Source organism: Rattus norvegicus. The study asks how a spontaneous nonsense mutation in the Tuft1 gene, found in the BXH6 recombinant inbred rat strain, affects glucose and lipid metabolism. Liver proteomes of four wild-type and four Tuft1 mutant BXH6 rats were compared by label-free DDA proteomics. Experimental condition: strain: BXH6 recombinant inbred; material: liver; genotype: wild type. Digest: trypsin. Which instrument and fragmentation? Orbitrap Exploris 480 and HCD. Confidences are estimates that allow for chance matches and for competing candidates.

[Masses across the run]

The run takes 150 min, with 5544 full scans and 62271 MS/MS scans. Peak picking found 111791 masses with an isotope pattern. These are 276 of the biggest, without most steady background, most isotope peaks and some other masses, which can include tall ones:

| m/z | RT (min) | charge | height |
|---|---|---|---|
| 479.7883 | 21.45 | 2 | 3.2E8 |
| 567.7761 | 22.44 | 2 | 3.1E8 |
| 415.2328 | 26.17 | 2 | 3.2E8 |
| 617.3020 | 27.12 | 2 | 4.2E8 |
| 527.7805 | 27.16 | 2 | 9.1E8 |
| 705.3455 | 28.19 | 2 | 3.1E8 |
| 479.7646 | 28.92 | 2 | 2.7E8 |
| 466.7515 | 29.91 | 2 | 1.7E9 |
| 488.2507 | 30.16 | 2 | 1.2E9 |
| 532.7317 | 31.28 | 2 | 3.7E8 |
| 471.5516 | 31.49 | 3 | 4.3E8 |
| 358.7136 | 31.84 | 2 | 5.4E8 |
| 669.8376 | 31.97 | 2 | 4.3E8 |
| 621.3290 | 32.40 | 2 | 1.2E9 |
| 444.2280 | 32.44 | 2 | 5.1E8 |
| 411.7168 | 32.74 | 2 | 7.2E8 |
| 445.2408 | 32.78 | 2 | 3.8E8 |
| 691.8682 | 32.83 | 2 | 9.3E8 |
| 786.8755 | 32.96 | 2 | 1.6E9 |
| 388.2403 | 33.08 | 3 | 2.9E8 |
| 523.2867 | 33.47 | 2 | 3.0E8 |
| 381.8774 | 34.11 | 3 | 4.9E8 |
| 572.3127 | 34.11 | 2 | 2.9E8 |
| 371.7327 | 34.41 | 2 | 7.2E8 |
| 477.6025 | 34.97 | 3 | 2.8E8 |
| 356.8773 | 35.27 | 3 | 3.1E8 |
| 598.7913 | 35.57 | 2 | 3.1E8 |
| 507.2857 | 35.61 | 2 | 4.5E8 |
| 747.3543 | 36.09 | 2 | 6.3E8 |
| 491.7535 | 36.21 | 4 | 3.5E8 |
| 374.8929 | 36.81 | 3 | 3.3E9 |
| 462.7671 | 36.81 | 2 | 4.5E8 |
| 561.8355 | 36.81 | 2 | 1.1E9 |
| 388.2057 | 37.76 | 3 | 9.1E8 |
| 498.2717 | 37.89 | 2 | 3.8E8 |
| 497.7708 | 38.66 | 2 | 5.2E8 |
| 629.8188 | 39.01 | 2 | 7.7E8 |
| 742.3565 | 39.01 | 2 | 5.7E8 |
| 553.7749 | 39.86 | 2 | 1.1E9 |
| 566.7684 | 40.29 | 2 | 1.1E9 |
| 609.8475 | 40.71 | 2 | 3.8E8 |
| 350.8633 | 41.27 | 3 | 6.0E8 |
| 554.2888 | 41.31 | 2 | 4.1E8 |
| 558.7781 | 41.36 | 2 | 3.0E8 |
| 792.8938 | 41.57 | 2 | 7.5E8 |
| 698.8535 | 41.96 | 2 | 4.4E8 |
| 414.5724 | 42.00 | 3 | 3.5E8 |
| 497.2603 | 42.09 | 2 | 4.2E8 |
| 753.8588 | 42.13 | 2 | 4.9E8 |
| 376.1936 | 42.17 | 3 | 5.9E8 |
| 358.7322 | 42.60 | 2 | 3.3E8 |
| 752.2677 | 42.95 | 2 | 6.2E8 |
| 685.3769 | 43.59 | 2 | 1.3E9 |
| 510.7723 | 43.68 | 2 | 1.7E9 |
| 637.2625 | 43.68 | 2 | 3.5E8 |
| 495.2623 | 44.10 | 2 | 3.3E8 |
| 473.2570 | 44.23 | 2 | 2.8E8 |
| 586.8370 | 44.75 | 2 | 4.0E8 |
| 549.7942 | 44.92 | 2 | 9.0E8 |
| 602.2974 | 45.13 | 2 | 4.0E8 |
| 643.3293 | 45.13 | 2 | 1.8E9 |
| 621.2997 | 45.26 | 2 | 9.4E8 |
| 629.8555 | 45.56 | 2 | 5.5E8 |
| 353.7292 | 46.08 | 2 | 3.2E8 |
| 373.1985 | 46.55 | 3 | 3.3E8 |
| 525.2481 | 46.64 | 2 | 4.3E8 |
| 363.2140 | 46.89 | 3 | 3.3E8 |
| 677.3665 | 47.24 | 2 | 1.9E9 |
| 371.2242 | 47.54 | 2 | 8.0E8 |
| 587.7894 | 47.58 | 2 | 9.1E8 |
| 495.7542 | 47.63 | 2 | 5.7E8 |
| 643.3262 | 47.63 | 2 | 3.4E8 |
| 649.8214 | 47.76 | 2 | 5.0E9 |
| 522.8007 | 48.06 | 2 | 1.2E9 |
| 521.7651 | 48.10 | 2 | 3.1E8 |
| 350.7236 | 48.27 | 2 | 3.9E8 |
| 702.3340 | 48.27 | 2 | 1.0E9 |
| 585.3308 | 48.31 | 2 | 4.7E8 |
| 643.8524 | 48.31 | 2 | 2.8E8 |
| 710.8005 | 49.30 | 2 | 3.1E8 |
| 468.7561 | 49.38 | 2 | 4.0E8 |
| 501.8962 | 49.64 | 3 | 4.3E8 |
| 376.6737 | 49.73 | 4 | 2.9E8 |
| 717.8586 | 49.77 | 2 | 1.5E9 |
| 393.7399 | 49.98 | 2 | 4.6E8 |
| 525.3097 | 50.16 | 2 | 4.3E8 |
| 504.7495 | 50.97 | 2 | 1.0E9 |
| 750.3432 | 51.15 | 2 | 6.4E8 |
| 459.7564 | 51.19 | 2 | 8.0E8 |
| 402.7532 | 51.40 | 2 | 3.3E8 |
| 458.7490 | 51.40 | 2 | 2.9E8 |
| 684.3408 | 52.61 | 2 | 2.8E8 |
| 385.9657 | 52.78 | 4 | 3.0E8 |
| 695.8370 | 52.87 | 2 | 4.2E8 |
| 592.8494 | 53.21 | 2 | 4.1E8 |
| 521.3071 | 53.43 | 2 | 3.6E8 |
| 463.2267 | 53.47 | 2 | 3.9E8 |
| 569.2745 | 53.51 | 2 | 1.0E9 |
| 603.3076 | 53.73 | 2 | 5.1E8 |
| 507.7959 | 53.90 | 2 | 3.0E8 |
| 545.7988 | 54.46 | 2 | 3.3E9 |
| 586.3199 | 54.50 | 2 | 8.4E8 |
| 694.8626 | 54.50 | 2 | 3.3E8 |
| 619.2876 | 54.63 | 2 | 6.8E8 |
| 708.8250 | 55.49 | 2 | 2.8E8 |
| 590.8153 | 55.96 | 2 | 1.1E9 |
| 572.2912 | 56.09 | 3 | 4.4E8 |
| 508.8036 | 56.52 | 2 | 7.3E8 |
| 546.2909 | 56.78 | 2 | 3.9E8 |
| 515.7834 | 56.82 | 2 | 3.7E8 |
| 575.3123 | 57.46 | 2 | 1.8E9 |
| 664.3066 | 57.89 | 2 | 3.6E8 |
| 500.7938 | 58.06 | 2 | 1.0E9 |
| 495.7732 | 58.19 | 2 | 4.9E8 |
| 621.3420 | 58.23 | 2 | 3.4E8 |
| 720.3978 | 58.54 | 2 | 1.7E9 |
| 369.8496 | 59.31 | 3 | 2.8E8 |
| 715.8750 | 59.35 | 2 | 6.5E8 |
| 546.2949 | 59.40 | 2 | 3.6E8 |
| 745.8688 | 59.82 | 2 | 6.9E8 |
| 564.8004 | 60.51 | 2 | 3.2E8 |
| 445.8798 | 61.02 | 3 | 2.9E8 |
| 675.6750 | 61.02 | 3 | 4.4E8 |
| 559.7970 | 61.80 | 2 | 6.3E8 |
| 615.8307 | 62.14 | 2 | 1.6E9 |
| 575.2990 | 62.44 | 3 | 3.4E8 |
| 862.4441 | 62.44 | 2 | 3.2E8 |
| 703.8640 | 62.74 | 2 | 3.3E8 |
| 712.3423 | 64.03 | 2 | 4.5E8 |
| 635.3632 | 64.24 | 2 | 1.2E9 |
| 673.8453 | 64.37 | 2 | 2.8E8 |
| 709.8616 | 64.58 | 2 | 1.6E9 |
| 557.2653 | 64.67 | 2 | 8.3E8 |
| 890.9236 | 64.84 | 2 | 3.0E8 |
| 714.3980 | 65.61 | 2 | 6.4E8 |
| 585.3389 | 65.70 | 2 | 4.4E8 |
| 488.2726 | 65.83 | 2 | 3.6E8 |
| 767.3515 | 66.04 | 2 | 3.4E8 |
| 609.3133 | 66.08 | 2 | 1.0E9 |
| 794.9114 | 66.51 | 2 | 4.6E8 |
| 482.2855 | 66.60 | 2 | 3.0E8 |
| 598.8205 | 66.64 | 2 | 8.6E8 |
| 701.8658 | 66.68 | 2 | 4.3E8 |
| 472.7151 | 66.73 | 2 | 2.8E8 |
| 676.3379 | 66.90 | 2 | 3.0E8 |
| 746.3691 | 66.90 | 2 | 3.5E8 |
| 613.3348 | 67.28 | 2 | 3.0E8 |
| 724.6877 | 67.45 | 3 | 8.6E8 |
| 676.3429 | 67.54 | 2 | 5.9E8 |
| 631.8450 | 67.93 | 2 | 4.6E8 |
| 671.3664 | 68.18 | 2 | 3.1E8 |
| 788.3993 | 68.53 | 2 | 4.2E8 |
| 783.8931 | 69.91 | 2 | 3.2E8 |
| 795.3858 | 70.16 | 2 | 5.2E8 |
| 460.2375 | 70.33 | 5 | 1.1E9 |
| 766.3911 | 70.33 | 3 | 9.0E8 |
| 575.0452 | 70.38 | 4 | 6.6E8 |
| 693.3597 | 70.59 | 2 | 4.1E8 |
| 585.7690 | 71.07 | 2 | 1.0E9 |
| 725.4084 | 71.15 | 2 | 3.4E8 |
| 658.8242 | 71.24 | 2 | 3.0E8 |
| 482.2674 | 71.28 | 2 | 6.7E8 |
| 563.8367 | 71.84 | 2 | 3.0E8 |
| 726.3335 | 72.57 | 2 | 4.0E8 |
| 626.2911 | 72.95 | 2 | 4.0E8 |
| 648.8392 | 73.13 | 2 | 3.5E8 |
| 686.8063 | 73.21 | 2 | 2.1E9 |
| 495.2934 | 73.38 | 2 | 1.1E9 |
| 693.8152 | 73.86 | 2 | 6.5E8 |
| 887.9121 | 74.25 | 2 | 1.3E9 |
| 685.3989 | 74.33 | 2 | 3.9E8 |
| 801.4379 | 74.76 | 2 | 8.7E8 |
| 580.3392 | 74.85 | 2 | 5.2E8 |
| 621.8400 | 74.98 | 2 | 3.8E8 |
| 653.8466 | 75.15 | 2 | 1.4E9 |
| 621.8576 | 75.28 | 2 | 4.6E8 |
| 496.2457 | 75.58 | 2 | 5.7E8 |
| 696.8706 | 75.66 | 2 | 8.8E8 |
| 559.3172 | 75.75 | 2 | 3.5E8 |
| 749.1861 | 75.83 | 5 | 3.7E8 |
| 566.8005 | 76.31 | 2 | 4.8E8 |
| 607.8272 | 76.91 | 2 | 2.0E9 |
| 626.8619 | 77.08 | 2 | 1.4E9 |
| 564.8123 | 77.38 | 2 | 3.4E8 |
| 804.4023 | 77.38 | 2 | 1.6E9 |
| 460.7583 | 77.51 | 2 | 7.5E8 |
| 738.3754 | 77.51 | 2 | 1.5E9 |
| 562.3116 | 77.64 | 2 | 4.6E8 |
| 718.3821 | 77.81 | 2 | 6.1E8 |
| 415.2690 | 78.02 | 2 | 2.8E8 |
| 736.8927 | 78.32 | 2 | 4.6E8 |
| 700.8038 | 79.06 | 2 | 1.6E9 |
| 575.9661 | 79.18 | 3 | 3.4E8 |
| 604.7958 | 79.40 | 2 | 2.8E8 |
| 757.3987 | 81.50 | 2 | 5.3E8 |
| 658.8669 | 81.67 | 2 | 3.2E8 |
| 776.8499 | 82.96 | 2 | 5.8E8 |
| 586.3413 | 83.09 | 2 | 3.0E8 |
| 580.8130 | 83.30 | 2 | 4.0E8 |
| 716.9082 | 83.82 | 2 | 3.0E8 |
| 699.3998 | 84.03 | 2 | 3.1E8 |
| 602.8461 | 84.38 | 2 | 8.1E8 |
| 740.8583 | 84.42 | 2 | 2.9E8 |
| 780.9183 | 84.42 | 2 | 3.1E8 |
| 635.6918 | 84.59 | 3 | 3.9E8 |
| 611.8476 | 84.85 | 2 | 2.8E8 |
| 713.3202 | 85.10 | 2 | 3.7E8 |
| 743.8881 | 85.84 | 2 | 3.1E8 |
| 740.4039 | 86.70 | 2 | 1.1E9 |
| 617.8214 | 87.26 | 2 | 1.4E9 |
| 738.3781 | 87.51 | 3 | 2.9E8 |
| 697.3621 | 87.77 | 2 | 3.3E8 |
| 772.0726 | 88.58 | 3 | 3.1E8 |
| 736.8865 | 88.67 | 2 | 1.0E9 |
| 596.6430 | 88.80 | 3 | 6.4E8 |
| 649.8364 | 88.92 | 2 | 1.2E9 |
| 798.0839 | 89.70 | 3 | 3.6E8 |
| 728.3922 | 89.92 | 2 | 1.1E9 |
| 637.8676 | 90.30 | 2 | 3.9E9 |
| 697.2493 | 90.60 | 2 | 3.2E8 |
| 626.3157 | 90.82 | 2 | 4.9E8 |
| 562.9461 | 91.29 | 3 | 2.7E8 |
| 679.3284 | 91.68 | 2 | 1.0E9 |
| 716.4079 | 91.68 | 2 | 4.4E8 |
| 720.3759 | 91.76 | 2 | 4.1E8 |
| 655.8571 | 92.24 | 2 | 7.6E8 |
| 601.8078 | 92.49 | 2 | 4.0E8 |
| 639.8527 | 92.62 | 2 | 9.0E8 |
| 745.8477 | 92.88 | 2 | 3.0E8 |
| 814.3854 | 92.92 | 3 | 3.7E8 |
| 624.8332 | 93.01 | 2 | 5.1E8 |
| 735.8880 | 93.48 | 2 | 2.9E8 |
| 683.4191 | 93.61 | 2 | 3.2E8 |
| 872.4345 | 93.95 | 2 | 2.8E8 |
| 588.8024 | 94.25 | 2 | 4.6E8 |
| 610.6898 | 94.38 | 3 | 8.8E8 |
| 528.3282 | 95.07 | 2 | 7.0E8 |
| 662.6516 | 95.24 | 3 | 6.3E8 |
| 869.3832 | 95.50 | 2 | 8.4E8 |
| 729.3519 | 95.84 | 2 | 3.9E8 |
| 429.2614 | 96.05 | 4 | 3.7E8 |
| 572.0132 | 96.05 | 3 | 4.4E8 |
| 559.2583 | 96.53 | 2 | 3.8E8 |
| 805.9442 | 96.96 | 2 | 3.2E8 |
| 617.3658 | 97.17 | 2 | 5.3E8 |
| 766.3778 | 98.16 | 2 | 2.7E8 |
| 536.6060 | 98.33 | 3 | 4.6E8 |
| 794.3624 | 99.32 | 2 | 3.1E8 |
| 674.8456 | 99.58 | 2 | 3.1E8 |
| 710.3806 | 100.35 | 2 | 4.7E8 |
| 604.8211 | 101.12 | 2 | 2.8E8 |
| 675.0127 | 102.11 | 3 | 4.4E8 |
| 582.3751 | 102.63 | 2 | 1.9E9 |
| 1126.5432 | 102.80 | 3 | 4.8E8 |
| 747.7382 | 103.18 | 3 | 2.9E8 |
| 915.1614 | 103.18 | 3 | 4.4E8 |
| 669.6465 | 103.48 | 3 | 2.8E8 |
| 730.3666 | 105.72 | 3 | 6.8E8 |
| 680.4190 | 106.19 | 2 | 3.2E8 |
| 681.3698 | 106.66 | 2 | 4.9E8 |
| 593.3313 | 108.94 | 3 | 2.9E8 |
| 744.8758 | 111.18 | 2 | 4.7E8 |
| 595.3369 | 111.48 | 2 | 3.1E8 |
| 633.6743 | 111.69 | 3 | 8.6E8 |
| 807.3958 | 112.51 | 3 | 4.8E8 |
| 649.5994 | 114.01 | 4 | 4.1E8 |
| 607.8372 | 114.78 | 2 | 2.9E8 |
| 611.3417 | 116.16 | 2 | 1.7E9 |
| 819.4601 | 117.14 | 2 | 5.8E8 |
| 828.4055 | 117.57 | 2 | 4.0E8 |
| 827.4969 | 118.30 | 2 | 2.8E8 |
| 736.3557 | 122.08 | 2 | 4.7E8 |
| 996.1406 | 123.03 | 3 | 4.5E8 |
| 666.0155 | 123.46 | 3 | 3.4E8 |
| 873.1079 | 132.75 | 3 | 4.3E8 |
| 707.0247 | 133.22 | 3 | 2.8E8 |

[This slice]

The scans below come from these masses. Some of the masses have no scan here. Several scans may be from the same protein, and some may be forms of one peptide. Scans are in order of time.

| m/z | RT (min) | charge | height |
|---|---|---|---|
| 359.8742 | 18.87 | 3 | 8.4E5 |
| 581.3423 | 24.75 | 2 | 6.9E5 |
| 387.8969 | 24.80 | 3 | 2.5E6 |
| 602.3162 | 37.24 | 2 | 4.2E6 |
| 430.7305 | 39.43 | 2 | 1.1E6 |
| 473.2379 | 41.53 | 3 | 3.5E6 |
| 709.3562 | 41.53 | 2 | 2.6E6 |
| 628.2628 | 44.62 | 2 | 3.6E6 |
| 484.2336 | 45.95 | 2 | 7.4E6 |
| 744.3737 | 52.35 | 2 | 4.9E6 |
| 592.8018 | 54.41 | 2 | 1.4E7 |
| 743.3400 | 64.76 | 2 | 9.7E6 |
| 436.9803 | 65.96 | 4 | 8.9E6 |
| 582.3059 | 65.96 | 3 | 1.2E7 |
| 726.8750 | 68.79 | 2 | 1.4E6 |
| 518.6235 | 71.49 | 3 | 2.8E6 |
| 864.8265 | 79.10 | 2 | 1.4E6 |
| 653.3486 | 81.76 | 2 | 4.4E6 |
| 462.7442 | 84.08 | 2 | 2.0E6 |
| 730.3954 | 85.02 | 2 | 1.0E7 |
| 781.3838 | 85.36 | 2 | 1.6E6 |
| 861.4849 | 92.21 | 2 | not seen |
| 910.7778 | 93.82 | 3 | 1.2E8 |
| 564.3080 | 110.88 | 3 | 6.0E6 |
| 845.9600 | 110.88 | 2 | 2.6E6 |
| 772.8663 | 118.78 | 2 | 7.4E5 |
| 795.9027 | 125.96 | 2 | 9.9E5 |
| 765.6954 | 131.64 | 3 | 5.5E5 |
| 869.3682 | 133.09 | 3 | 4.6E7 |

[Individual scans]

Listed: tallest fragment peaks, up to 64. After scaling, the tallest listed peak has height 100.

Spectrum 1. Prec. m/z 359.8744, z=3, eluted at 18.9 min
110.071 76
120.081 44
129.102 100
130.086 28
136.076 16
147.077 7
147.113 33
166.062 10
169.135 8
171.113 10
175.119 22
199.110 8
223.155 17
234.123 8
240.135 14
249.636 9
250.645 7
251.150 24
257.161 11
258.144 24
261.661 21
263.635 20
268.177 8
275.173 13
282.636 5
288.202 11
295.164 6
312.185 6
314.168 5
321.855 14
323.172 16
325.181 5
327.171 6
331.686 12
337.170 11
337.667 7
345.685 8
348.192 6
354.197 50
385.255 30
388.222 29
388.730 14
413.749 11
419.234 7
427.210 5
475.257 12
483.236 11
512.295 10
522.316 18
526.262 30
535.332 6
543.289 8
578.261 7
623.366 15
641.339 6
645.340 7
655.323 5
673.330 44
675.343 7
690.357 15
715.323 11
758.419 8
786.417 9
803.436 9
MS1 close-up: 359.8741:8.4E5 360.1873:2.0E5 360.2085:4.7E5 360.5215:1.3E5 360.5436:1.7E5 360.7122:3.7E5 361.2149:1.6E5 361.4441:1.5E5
Fragment assignments: immonium F 120.081, y1-H2O 129.102, y1-NH3 130.086, y1 147.113, b3-NH3++ 199.110, y2-H2O 257.161, y2-NH3 258.144, b4-NH3++ 263.635, b2-NH3 268.177, y2 275.173, b5-NH3++ 337.170, b5++ 345.685, precursor-NH3+++ 354.197, y7++ 475.257, b4-NH3 526.262, y4 535.332, b4 543.289, b5-NH3 673.330, b5 690.357, b6-NH3 786.417, b6 803.436
Possible sequences:
1. KREEFIQK | 99%

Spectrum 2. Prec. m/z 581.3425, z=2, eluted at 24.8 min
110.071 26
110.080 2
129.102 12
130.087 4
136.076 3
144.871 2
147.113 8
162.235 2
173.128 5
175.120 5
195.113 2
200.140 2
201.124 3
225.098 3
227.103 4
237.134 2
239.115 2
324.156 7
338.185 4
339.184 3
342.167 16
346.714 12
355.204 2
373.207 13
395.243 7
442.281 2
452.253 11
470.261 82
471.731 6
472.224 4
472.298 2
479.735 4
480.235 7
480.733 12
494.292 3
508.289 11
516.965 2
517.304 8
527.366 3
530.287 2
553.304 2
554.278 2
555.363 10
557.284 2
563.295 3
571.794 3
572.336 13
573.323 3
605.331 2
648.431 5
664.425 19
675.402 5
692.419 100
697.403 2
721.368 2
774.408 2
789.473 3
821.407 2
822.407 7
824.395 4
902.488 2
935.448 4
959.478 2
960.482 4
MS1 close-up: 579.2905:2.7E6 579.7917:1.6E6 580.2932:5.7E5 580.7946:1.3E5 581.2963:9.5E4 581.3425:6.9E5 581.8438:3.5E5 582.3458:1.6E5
Fragment assignments: immonium H 110.071, y1-H2O 129.102, y1-NH3 130.087, y1 147.113, PP internal 195.113, PE internal 227.103, PPE internal 324.156, b6++ 346.714, y3 373.207, b7++ 395.243, b4 442.281, y4-H2O 452.253, y4 470.261, y9-H2O++ 494.292, b9++ 508.289, a5 527.366, b5 555.363, precursor-H2O++ 572.336, a6 664.425, b6-NH3 675.402, b6 692.419, y7-NH3 774.408, b7 789.473
Possible sequences:
1. RLTALHPPEK | 95%

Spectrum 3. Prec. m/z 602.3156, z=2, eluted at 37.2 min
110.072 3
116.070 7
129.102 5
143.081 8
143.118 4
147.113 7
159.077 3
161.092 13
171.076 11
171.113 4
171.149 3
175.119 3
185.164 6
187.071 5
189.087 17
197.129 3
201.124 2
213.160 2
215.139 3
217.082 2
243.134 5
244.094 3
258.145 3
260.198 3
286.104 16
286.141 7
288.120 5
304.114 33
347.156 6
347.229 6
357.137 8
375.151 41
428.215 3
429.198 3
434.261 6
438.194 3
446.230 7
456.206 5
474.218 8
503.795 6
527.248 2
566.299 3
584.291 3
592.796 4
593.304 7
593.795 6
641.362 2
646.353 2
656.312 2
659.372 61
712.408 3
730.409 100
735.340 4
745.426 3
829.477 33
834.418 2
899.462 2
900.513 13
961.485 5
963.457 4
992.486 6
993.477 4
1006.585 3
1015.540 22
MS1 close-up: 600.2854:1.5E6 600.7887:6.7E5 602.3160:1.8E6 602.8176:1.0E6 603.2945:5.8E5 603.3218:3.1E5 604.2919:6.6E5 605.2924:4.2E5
Fragment assignments: y1-H2O 129.102, AV-CO internal 143.118, y1 147.113, AS internal 159.077, a2 161.092, b2-H2O 171.076, AV internal 171.113, DA internal 187.071, b2 189.087, SL internal 201.124, TD internal 217.082, y2 260.198, b3-H2O 286.104, DAV internal 286.141, TDA internal 288.120, b3 304.114, a4 347.156, y3 347.229, b4-H2O 357.137, b4 375.151, y4 434.261, b5-H2O 456.206, b5 474.218, b6-H2O 527.248, precursor-H2O++ 593.304, precursor-NH3++ 593.795, y7-H2O 641.362, y7 659.372, y8 730.409, y9 829.477, y10 900.513, y11 1015.540
Possible sequences:
1. STDAVAGPASSLK | 99%

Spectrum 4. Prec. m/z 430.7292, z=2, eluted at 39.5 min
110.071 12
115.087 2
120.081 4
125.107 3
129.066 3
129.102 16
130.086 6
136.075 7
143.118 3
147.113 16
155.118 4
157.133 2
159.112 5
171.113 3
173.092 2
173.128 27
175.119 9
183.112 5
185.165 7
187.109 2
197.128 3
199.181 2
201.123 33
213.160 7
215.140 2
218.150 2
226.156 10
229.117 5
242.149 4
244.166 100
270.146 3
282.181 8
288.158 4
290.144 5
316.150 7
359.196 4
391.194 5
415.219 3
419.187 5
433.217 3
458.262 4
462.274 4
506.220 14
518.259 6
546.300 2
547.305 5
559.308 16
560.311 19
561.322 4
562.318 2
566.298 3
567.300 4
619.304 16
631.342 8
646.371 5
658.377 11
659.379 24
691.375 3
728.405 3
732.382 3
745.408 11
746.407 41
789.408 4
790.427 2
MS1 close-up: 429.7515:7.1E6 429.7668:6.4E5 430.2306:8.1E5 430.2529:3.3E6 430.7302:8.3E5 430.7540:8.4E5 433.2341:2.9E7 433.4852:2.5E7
Fragment assignments: b2 129.066, y1 175.119, b3 242.149, y2 290.144, y3 391.194, y4 506.220, y5 619.304, y6 732.382, y7 789.408
Possible sequences:
1. AGLLDTDR | 90%

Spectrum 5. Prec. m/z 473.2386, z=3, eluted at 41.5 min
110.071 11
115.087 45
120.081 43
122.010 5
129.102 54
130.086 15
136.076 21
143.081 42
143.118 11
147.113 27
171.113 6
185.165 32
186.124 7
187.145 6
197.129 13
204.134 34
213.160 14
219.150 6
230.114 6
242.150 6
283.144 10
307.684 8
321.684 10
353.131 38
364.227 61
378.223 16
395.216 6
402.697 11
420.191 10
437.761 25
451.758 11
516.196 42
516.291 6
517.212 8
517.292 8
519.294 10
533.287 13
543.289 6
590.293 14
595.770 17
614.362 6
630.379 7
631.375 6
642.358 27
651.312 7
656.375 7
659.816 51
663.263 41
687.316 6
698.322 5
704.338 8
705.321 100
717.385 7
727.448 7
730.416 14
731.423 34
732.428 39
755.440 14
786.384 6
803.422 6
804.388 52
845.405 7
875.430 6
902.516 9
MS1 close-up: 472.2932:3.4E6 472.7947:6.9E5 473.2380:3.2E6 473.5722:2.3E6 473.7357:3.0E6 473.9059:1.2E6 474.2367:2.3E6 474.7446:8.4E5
Fragment assignments: immonium F 120.081, y1-H2O 129.102, y1-NH3 130.086, immonium Y 136.076, y1 147.113, y2-H2O 186.124, y2 204.134, b5++ 321.684, y3 353.131, b6++ 378.223, b7++ 451.758, y4 516.196, b8++ 533.287, KREE internal 543.289, y9++ 595.770, a5 614.362, b5 642.358, y10++ 659.816, y5 663.263, a6 727.448, b6 755.440, b7 902.516
Possible sequences:
1. VKREEIFYC[Methylthio]GK | 99%

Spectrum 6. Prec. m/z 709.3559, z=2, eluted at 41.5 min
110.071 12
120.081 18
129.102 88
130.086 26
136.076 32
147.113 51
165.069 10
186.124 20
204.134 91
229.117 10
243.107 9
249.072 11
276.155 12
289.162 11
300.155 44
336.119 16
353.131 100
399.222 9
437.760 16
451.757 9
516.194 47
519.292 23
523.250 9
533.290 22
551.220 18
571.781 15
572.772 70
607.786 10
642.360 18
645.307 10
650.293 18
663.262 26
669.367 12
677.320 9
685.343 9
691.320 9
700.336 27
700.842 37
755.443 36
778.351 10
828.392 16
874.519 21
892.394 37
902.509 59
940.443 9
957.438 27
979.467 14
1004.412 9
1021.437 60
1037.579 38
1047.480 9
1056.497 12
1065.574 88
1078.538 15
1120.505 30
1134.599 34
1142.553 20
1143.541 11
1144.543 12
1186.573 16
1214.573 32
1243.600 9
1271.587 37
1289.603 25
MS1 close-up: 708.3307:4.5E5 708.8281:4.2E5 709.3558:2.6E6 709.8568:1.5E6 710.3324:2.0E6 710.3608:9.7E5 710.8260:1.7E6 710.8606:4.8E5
Same neutral mass as scan 5, at another charge and at about the same time. The peaks in common include scan 5's b7, b7++, b8++, y1, y2, y3, y4 and y5.
Fragment assignments: immonium F 120.081, y1-H2O 129.102, y1-NH3 130.086, immonium Y 136.076, y1 147.113, y2-H2O 186.124, y2 204.134, y3 353.131, b7++ 451.757, y4 516.194, b8++ 533.290, b9++ 607.786, b5 642.360, y5 663.262, precursor-NH3++ 700.842, b6 755.443, a7 874.519, b7 902.509, a8 1037.579, b8 1065.574, a9 1186.573, b9 1214.573, a10 1243.600, b10 1271.587
Possible sequences:
1. VKREEIFYC[Methylthio]GK | 99%
Further peaks fit a co-eluting peptide: ADIVENQVM[Oxidation]DNR, charge 2, m/z 710.33; its peaks: y2 289.162, b3 300.155, b4 399.222, y4 551.220, y5 650.293, y6 778.351, y7 892.394, y8 1021.437, y9 1120.505

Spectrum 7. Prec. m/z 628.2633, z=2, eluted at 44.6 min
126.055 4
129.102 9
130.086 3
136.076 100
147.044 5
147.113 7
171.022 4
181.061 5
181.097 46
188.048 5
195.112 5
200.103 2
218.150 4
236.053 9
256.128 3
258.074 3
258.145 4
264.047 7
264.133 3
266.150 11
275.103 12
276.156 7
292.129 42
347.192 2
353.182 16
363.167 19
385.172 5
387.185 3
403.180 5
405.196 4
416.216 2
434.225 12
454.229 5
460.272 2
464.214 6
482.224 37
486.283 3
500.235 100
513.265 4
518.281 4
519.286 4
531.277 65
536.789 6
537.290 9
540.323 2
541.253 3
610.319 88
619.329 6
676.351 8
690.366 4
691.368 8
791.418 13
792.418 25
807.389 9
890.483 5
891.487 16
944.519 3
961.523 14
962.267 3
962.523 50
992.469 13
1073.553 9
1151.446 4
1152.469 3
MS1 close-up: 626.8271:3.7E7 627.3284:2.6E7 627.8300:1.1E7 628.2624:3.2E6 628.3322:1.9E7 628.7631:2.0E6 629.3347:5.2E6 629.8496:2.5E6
Fragment assignments: y1-H2O 129.102, y1-NH3 130.086, y1 147.113, y2 218.150, a2 236.053, b2 264.047, y3 347.192, y4 460.272, y6 676.351, y7 807.389, y9 992.469
Possible sequences:
1. NC[Methylthio]GQMSEIEAK | 90%

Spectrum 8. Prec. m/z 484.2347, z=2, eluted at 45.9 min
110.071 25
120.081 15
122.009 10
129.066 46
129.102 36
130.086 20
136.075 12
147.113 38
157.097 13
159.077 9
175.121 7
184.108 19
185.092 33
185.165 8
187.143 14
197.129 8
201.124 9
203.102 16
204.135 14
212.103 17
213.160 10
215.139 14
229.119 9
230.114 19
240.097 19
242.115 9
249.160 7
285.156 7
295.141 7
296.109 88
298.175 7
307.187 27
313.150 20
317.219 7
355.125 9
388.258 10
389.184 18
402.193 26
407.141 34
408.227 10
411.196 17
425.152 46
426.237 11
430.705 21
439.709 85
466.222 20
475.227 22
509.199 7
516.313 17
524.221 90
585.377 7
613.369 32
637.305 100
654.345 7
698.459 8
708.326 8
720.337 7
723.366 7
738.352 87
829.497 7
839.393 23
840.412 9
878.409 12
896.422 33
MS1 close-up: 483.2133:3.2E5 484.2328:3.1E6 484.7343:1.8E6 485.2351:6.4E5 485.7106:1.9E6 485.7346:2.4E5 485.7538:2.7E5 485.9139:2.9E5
Fragment assignments: b2 129.066, y1-H2O 129.102, y1-NH3 130.086, y1 147.113, GT internal 159.077, TT-H2O internal 185.092, LV-CO internal 185.165, TL-CO internal 187.143, TL-H2O internal 197.129, VE-CO internal 201.124, TT internal 203.102, b3-H2O 212.103, LV internal 213.160, TL internal 215.139, VE internal 229.119, b3 230.114, y2 296.109, b4-H2O 313.150, y3-H2O 407.141, y7-H2O++ 411.196, y3 425.152, b5-H2O 426.237, y8-H2O++ 439.709, precursor-H2O++ 475.227, y4 524.221, y5 637.305, b7-H2O 654.345, y6-H2O 720.337, y6 738.352, y7 839.393, y8-H2O 878.409, y8 896.422
Possible sequences:
1. AGTTLVEC[Methylthio]K | 99%

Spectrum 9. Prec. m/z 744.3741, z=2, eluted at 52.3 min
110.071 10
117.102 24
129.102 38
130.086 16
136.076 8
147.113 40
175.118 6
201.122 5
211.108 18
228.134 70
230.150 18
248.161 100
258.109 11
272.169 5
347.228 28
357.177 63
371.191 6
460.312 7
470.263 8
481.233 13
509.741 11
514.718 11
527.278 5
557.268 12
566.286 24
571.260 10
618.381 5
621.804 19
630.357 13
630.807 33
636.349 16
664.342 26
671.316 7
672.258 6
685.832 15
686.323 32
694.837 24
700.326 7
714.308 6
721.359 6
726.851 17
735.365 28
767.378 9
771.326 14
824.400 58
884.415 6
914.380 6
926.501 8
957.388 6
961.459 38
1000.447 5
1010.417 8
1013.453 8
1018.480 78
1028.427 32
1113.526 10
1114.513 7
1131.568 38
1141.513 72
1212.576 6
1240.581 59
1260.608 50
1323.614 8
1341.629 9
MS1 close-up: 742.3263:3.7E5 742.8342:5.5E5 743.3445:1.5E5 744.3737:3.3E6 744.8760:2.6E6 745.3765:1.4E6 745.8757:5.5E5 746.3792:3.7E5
Fragment assignments: immonium H 110.071, y1-H2O 129.102, y1-NH3 130.086, y1 147.113, VT internal 201.122, b2-NH3 211.108, b2 228.134, y2-H2O 230.150, y2 248.161, QE internal 258.109, y3 347.228, b3 357.177, QEL internal 371.191, y4 460.312, b4 470.263, y9++ 481.233, y10++ 509.741, b10++ 514.718, b5 527.278, y11++ 566.286, b11++ 571.260, y6 618.381, y12-H2O++ 621.804, y12++ 630.807, a6 636.349, b6 664.342, b13++ 671.316, y13-H2O++ 685.832, y13-NH3++ 686.323, y13++ 694.837, b7 721.359, precursor-H2O++ 735.365, y7 767.378, y8 824.400, b9 957.388, y9 961.459, b10-H2O 1010.417, y10 1018.480, b10 1028.427, y11 1131.568, b11 1141.513, b12 1240.581, y12 1260.608, b13-H2O 1323.614, b13 1341.629
Possible sequences:
1. VQELGHGC[Methylthio]SALVTK | 99%

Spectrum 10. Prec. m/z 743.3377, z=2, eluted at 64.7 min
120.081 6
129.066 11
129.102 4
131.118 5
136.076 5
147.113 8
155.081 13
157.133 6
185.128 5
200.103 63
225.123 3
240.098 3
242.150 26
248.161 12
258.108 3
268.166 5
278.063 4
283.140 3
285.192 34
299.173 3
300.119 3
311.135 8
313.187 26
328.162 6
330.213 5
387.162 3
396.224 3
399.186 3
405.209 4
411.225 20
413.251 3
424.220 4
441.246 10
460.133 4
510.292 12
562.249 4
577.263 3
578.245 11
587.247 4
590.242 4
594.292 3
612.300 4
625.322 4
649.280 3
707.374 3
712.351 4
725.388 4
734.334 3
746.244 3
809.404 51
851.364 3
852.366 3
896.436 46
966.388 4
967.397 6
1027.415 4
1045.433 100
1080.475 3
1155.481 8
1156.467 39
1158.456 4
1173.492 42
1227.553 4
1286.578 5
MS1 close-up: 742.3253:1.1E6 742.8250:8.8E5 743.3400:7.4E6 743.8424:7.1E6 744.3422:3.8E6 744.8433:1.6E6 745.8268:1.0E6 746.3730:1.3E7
Fragment assignments: b2 129.066, y1-H2O 129.102, immonium Y 136.076, y1 147.113, AL-CO internal 157.133, AL internal 185.128, b3 200.103, LQ internal 242.150, y2 248.161, QC[Methylthio] internal 278.063, a4 285.192, PSD internal 300.119, b4 313.187, PSDV internal 399.186, y7++ 405.209, y3 411.225, a5 413.251, b5-NH3 424.220, b5 441.246, y4 510.292, a6 562.249, y10-H2O++ 578.245, y10++ 587.247, b6 590.242, y5 625.322, y6 712.351, precursor-H2O++ 734.334, y7 809.404, y8 896.436, y9-H2O 1027.415, y9 1045.433, y10-H2O 1155.481, y10-NH3 1156.467, y10 1173.492, y11 1286.578
Possible sequences:
1. AGALQC[Methylthio]SPSDVYTK | 99%

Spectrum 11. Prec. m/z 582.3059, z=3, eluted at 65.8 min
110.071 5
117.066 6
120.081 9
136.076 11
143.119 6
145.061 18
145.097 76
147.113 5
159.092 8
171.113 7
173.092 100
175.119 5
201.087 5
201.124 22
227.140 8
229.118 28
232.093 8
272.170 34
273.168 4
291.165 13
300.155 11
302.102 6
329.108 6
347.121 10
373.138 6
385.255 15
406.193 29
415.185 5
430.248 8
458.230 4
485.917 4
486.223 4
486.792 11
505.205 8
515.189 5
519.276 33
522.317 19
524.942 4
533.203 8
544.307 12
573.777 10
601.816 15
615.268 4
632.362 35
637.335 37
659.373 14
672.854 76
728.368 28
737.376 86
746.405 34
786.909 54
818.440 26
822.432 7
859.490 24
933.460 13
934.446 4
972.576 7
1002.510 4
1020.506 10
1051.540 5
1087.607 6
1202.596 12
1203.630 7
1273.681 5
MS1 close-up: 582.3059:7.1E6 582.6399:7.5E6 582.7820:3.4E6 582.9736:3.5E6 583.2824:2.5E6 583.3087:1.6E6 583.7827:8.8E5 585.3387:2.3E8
Fragment assignments: immonium H 110.071, AV-CO internal 143.119, a2 145.097, AV internal 171.113, b2 173.092, y1 175.119, EA internal 201.087, IS internal 201.124, VE internal 229.118, y2 272.170, AVE internal 300.155, AADD internal 373.138, y3 385.255, ADDI internal 415.185, y7++ 430.248, y8++ 486.792, y4 522.317, y14+++ 524.942, y9++ 544.307, y10++ 601.816, y11++ 637.335, y5 659.373, y12++ 672.854, b14-H2O++ 728.368, b14++ 737.376, y6 746.405, y14++ 786.909, y15++ 822.432, y7 859.490, y8 972.576, y9 1087.607
Possible sequences:
1. TAVEAADDIISHHLPR | 99%

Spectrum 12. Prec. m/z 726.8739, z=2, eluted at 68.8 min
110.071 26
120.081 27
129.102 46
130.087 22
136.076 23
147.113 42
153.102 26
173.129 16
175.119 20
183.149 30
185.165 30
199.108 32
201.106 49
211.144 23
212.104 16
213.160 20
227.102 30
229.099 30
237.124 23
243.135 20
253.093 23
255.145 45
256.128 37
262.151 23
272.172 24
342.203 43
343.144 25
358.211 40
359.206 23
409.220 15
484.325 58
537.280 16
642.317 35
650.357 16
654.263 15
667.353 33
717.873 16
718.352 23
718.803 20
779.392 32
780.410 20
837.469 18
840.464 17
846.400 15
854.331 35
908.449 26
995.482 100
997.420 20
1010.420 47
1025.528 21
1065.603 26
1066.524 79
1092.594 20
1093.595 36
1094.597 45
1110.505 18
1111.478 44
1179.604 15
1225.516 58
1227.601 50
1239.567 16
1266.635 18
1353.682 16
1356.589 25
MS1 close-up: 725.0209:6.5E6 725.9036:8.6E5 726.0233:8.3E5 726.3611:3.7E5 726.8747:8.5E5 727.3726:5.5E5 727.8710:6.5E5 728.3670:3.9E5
Fragment assignments: immonium F 120.081, y1 175.119, b3-H2O 256.128, y3 409.220, y4 537.280, y5 650.357, precursor-H2O++ 717.873, precursor-NH3++ 718.352, y7 908.449, y8 995.482, y9 1066.524, y10 1179.604, y11 1266.635
Possible sequences:
1. VSSLASEELQSFR | 99%

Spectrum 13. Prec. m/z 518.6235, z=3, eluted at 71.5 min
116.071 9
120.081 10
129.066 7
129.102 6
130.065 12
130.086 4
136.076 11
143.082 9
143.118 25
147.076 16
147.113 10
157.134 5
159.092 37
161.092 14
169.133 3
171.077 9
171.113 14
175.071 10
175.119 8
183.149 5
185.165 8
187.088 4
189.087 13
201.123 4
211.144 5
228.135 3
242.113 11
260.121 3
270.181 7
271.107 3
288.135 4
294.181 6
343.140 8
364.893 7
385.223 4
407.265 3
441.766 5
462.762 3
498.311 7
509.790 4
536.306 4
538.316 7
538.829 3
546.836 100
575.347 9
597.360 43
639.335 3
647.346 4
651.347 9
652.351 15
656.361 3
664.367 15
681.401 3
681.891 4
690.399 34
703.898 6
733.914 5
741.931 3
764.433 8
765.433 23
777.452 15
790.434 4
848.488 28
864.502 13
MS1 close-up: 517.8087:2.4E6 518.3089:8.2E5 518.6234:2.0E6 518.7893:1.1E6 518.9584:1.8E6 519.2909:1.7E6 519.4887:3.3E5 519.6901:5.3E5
Fragment assignments: LG-CO internal 143.118, a2 147.076, immonium W 159.092, LG internal 171.113, b2 175.071, y1 175.119, PL-CO internal 183.149, PL internal 211.144, WT internal 288.135, b3-H2O 343.140, y7++ 385.223, y8++ 441.766, y9++ 498.311, y10++ 546.836, y11++ 597.360, y6-NH3 639.335, y6 656.361, y12-H2O++ 681.401, y12-NH3++ 681.891, y12++ 690.399, y13++ 733.914
Possible sequences:
1. SSWTPLLLGNPGRR | 99%

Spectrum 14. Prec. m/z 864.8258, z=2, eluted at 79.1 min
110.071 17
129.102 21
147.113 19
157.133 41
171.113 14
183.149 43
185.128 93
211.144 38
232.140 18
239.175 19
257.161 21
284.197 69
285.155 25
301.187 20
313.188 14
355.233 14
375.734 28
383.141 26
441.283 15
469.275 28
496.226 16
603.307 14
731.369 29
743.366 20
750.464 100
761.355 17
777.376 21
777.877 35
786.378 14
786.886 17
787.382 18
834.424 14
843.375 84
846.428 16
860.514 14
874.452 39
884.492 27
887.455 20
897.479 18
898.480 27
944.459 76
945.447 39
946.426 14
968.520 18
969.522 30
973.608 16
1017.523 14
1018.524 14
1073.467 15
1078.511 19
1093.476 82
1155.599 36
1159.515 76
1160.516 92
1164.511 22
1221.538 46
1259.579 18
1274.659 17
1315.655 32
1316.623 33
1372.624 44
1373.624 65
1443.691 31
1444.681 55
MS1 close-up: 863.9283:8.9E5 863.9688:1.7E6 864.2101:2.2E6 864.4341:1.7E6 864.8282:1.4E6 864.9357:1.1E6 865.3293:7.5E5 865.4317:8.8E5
Fragment assignments: y2 232.140, y5 603.307, y6 731.369, y8 887.455, y10 1093.476, y11 1164.511, y12 1221.538
Possible sequences:
1. GDEGC[Methylthio]GAC[Methylthio]GGVQEELGR | 90%

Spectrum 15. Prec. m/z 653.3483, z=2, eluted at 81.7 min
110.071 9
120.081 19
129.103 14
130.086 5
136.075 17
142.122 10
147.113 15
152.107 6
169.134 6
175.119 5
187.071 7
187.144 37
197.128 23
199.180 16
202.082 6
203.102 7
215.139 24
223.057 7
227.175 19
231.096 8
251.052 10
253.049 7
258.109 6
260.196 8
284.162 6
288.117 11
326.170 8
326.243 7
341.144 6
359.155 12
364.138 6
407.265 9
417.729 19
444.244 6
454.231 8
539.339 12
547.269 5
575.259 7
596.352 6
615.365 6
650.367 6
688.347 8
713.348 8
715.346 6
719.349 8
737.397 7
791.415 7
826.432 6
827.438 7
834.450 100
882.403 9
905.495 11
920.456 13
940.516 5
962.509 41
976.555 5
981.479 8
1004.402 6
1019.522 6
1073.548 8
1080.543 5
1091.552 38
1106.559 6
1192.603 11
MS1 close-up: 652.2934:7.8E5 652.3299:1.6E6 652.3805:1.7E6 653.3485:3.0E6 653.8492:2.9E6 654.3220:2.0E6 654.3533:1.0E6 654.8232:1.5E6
Fragment assignments: immonium F 120.081, y1-H2O 129.103, y1-NH3 130.086, y1 147.113, EG internal 187.071, a2 187.144, b2-H2O 197.128, TE-CO internal 203.102, b2 215.139, TE internal 231.096, EGA internal 258.109, y2 260.196, TEG internal 288.117, b3-H2O 326.170, TEGA internal 359.155, y3 407.265, y7++ 417.729, y8-H2O++ 444.244, b5-H2O 454.231, PSGWF internal 575.259, y5 650.367, PSGWFL internal 688.347, b8 713.348, y6 737.397, y7 834.450, y8 905.495, y9 962.509, y10-H2O 1073.548, y10 1091.552, y11 1192.603
Possible sequences:
1. LTEGAPSGWFLK | 99%
Further peaks fit a co-eluting peptide: SNSVEMDWVLK, charge 2, m/z 654.32; its peaks: b2 202.082, y6 791.415, y7 920.456, y8 1019.522, y9 1106.559

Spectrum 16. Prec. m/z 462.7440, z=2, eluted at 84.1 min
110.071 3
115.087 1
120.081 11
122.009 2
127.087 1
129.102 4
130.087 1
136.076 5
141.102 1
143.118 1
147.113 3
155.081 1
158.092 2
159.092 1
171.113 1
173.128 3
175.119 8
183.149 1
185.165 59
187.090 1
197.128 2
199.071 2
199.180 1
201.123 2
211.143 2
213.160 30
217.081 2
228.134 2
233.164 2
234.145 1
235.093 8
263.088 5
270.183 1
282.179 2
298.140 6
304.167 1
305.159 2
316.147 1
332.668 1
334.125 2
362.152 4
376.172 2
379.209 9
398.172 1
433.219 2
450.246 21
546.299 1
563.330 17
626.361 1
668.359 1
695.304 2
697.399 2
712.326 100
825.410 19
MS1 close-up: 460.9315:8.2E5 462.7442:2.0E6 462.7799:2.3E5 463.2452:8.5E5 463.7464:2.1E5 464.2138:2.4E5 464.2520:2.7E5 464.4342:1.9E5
Fragment assignments: immonium F 120.081, y1-NH3 158.092, y1 175.119, a2 185.165, b2 213.160, LC[Methylthio]-CO internal 235.093, LC[Methylthio] internal 263.088, y2-NH3 305.159, C[Methylthio]LA internal 334.125, b3 362.152, LC[Methylthio]L internal 376.172, y3 379.209, y4-NH3 433.219, y4 450.246, y5-NH3 546.299, y5 563.330, y6-NH3 695.304, y6 712.326, y7 825.410
Possible sequences:
1. VLC[Methylthio]LAGFR | 99%

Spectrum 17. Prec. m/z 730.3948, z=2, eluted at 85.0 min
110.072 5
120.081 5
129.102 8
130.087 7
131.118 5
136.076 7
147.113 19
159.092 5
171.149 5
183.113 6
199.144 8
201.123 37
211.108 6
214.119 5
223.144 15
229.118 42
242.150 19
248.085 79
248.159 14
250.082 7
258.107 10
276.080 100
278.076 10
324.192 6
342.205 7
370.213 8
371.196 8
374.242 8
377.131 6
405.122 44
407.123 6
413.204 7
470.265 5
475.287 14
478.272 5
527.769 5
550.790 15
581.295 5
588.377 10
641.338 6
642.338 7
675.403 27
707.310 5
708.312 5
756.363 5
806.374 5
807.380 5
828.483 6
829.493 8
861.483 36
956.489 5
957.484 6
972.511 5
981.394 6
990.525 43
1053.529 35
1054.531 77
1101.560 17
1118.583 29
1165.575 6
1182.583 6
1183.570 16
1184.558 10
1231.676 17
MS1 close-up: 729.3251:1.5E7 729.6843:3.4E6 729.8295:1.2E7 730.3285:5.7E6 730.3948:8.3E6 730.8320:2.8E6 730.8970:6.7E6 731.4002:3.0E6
Fragment assignments: y1-H2O 129.102, y1-NH3 130.087, y1 147.113, immonium W 159.092, a2 201.123, b2-H2O 211.108, b2 229.118, b3-H2O 324.192, b3 342.205, y3 374.242, b4 470.265, y4 475.287, y9-H2O++ 550.790, b5-H2O 581.295, y5 588.377, y6 675.403, y7 861.483, y8-H2O 972.511, y8 990.525, y9-NH3 1101.560, y9 1118.583, b10-H2O 1182.583, b10-NH3 1183.570, y10 1231.676
Possible sequences:
1. EVIQEWSLTNIK | 99%

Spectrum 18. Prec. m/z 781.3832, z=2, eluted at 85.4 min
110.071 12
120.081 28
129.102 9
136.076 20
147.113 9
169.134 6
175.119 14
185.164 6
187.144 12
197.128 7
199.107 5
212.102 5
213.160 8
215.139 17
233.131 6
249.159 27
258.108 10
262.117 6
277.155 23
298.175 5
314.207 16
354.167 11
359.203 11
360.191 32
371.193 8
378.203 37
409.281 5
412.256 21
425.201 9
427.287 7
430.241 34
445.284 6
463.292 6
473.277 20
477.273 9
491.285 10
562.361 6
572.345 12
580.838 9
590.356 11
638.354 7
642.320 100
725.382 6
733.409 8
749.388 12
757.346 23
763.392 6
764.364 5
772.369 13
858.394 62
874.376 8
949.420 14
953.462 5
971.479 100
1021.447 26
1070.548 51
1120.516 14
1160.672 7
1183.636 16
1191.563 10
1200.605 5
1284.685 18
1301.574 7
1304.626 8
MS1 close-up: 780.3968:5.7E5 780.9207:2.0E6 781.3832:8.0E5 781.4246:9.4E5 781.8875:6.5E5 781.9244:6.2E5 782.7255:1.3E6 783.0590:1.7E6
Fragment assignments: immonium F 120.081, y1-H2O 129.102, y1 147.113, b2 258.108, y3-NH3 298.175, b3-NH3 354.167, b3 371.193, y4 412.256, b4-NH3 425.201, y6 638.354, y7 725.382, precursor-H2O++ 772.369, y8 874.376, b9 1021.447, y10 1120.516, y11 1191.563, y12 1304.626
Possible sequences:
1. QELAVFC[Methylthio]SPEPPAK | 90%
Further peaks fit a co-eluting peptide: LYTLVLTDPDAPSR, charge 2, m/z 780.92; its peaks: y1 175.119, b2 277.155, y3 359.203, b3 378.203, y4 430.241, b4 491.285, b5 590.356, y6 642.320, y7 757.346, y8 858.394, y9 971.479, y10 1070.548, y11 1183.636, y12 1284.685

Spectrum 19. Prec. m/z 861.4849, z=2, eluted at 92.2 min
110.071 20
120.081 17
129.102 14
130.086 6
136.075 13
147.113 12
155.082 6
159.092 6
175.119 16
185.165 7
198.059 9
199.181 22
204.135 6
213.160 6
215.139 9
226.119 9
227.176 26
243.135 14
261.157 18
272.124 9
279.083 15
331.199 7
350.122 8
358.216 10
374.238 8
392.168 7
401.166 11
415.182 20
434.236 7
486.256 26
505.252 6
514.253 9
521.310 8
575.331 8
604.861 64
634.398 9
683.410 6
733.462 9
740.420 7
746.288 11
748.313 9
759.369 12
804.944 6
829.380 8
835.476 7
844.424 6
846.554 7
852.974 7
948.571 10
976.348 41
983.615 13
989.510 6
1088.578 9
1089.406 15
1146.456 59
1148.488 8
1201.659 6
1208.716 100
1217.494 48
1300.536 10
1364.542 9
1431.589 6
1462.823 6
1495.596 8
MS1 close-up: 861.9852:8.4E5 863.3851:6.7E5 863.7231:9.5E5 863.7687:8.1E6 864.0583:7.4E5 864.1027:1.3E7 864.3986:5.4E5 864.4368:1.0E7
Fragment assignments: immonium H 110.071, immonium F 120.081, y1-H2O 129.102, y1-NH3 130.086, y1 147.113, LV-CO internal 185.165, y2 204.135, LV internal 213.160, a2 215.139, PQ internal 226.119, b2 243.135, y3 261.157, DGV internal 272.124, y4 374.238, EDGV internal 401.166, b4 415.182, b9-H2O++ 486.256, b5 514.253, y5 521.310, PQHLV internal 575.331, y11++ 604.861, y6 634.398, y7 733.462, y14++ 740.420, y15++ 804.944, y8 846.554, precursor-NH3++ 852.974, y9 983.615, b9 989.510, b10 1088.578, b11 1201.659, y11 1208.716, y14-NH3 1462.823
Possible sequences:
1. IEDGVPQHLVLFLGGK | 99%

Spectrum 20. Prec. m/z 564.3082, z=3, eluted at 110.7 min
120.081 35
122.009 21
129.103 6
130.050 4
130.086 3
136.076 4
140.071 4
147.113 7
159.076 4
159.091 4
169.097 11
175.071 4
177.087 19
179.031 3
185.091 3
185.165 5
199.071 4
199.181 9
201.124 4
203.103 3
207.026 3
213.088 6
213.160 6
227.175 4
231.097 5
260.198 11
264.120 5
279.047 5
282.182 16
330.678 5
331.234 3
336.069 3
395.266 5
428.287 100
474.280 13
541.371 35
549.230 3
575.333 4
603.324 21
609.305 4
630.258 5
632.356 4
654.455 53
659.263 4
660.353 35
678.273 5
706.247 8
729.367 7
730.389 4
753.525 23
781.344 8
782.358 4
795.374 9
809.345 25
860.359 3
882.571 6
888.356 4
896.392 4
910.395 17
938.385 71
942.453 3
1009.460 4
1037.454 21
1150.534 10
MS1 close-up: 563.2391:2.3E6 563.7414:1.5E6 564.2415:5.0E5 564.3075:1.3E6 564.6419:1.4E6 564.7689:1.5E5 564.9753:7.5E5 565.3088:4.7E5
Fragment assignments: immonium F 120.081, y1-H2O 129.103, y1-NH3 130.086, y1 147.113, PA internal 169.097, GC[Methylthio]-CO internal 179.031, VL-CO internal 185.165, LI-CO internal 199.181, GC[Methylthio] internal 207.026, VL internal 213.160, LI internal 227.175, y2 260.198, C[Methylthio]E internal 279.047, IPA internal 282.182, b6++ 330.678, y3 331.234, EGC[Methylthio] internal 336.069, LIPA internal 395.266, y4 428.287, b4 474.280, y5 541.371, a5 575.333, b5 603.324, a6 632.356, y6 654.455, b6 660.353, y7 753.525, a7 781.344, b7 809.345, y8 882.571, a8 910.395, b8 938.385, a9 1009.460, b9 1037.454, b10 1150.534
Possible sequences:
1. RFGLEGC[Methylthio]EVLIPALK | 99%

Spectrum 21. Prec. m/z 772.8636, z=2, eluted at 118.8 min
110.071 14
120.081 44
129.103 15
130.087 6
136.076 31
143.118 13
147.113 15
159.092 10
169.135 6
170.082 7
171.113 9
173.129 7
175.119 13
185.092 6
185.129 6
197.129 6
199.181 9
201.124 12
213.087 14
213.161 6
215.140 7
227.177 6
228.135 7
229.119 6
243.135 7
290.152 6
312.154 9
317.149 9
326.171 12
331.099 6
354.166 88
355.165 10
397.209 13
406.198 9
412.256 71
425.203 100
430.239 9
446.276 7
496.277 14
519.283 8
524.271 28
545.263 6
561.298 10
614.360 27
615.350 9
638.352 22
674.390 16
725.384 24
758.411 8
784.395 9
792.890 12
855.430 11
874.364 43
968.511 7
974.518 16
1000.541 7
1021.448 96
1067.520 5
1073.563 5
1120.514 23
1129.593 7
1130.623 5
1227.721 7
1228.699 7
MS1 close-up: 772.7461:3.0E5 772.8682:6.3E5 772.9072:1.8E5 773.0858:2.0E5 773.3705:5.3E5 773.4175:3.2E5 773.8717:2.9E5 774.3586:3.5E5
Against scan 18, this peptide measures about 17.04 Da lighter. Shared peaks include scan 18's y1, y4, y6, y7 and y10.
Fragment assignments: immonium F 120.081, y1-H2O 129.103, y1-NH3 130.087, AV-CO internal 143.118, y1 147.113, AV internal 171.113, SP internal 185.092, LA internal 185.129, y2-NH3 201.124, a2 213.087, EL-CO internal 215.140, EL internal 243.135, a3 326.171, b3 354.166, a4 397.209, y4 412.256, b4 425.203, a5 496.277, b5 524.271, y6 638.352, y7 725.384, y9 1021.448, y10 1120.514
Possible sequences:
1. [Gln->pyro-Glu]-QELAVFC[Methylthio]SPEPPAK | 99%

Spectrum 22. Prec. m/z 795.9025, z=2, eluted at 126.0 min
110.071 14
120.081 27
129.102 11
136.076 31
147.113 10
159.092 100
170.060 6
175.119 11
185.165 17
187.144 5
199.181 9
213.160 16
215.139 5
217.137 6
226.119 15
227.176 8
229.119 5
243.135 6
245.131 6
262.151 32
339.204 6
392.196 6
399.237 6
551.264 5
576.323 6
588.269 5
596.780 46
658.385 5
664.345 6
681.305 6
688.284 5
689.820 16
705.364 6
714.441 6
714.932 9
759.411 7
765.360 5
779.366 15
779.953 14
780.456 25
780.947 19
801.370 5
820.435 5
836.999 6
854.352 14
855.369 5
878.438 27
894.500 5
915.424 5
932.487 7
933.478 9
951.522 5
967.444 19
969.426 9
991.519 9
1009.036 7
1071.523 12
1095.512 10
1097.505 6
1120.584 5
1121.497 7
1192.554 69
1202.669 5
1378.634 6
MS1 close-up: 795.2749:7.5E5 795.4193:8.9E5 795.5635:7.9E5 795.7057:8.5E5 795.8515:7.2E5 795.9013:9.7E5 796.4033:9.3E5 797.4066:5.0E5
Fragment assignments: y1-H2O 129.102, y1 147.113, immonium W 159.092, a2 185.165, b2 213.160, PQ internal 226.119, PQL internal 339.204, y3 392.196, b3 399.237, y5 576.323, y10-NH3++ 588.269, y10++ 596.780, y11-NH3++ 681.305, PQLC[Methylthio]EA internal 688.284, y11++ 689.820, y6 705.364, y7 854.352, y8 967.444, y9 1095.512, y10 1192.554, y11 1378.634
Possible sequences:
1. VLWPQLC[Methylthio]EALNMK | 99%

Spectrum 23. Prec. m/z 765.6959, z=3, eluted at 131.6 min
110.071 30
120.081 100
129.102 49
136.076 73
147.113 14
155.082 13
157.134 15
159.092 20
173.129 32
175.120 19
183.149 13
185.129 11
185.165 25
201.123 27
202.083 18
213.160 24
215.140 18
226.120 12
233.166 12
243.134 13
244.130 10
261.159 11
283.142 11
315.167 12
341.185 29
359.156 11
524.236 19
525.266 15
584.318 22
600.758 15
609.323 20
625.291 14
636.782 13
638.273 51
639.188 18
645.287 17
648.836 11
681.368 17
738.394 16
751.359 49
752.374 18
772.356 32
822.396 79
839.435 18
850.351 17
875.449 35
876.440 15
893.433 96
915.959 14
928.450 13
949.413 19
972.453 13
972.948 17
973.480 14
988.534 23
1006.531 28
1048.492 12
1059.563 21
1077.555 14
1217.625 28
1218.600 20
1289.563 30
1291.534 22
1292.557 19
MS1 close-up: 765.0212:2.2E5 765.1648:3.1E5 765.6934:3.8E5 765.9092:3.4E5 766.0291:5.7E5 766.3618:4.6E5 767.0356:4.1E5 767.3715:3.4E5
Fragment assignments: y1 175.120, b2-H2O 226.120, b2 244.130, PGQ internal 283.142, b3 315.167, y4 524.236, PGQLE internal 525.266, b11-H2O++ 600.758, y5 638.273, b12++ 645.287, y6 751.359, y7 822.396, b8 839.435, y8 893.433, y9 1006.531, y10-H2O 1059.563, y10 1077.555, b12 1289.563
Possible sequences:
1. DKAPGQLEC[Methylthio]ETAIAALNSC[Methylthio]LR | 99%

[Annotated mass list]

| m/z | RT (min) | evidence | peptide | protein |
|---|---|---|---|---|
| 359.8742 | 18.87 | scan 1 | KREEFIQK | Srpra |
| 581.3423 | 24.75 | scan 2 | RLTALHPPEK | Srpra |
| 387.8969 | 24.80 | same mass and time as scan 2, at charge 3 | RLTALHPPEK | Srpra |
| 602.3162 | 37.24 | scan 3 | STDAVAGPASSLK | Col6a3 |
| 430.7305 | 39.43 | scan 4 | AGLLDTDR | Msr1 |
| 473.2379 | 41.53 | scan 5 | VKREEIFYC[Methylthio]GK | Akr1d1 |
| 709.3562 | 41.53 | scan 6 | VKREEIFYC[Methylthio]GK | Akr1d1 |
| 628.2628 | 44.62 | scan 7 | NC[Methylthio]GQMSEIEAK | Tln1 |
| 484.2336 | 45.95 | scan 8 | AGTTLVEC[Methylthio]K | Amdhd1 |
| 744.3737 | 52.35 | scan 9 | VQELGHGC[Methylthio]SALVTK | Tln1 |
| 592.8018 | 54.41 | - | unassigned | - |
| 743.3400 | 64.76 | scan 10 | AGALQC[Methylthio]SPSDVYTK | Tln1 |
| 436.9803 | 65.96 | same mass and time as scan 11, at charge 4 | TAVEAADDIISHHLPR | Amdhd1 |
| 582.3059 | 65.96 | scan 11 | TAVEAADDIISHHLPR | Amdhd1 |
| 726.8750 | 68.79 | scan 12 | VSSLASEELQSFR | Cobl |
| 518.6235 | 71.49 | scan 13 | SSWTPLLLGNPGRR | Hsd11b1 |
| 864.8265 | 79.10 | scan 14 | GDEGC[Methylthio]GAC[Methylthio]GGVQEELGR | Emilin1 |
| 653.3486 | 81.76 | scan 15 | LTEGAPSGWFLK | Nhlrc2 |
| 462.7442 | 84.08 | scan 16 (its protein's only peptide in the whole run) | VLC[Methylthio]LAGFR | Ovca2 (rests on one peptide) |
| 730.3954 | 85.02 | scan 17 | EVIQEWSLTNIK | Tln1 |
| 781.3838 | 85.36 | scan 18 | QELAVFC[Methylthio]SPEPPAK | Tln1 |
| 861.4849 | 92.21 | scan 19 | IEDGVPQHLVLFLGGK | Col6a3 |
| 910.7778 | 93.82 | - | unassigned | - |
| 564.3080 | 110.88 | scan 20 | RFGLEGC[Methylthio]EVLIPALK | Ogdh |
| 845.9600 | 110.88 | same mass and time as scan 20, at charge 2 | RFGLEGC[Methylthio]EVLIPALK | Ogdh |
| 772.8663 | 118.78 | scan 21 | [Gln->pyro-Glu]-QELAVFC[Methylthio]SPEPPAK | Tln1 |
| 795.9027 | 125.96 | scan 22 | VLWPQLC[Methylthio]EALNMK | Stat5b (or a close relative) |
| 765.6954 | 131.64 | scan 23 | DKAPGQLEC[Methylthio]ETAIAALNSC[Methylthio]LR | Tln1 |
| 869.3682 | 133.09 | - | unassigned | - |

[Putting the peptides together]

- Scans 1 and 2: 2 peptides of Signal recognition particle receptor subunit alpha (Srpra, Q3KRC3). These scans cover residues 212-219 and 469-478 of its 636 residues.
- Scans 3 and 19: 2 peptides of Collagen alpha-3(VI) chain (Col6a3, A0A8I6AHL9). These scans cover residues 952-964 and 1534-1549 of its 3316 residues.
- Scans 7, 9, 10, 17, 18, 21 and 23: 6 peptides of Talin 1 (Tln1, G3V852). These scans cover residues 285-295, 346-357, 1702-1722, 1969-1996 and 2204-2217 of its 2590 residues.
- Scans 8 and 11: 2 peptides of Probable imidazolonepropionase (Amdhd1, D4AAV1). These scans cover residues 233-241 and 284-299 of its 511 residues.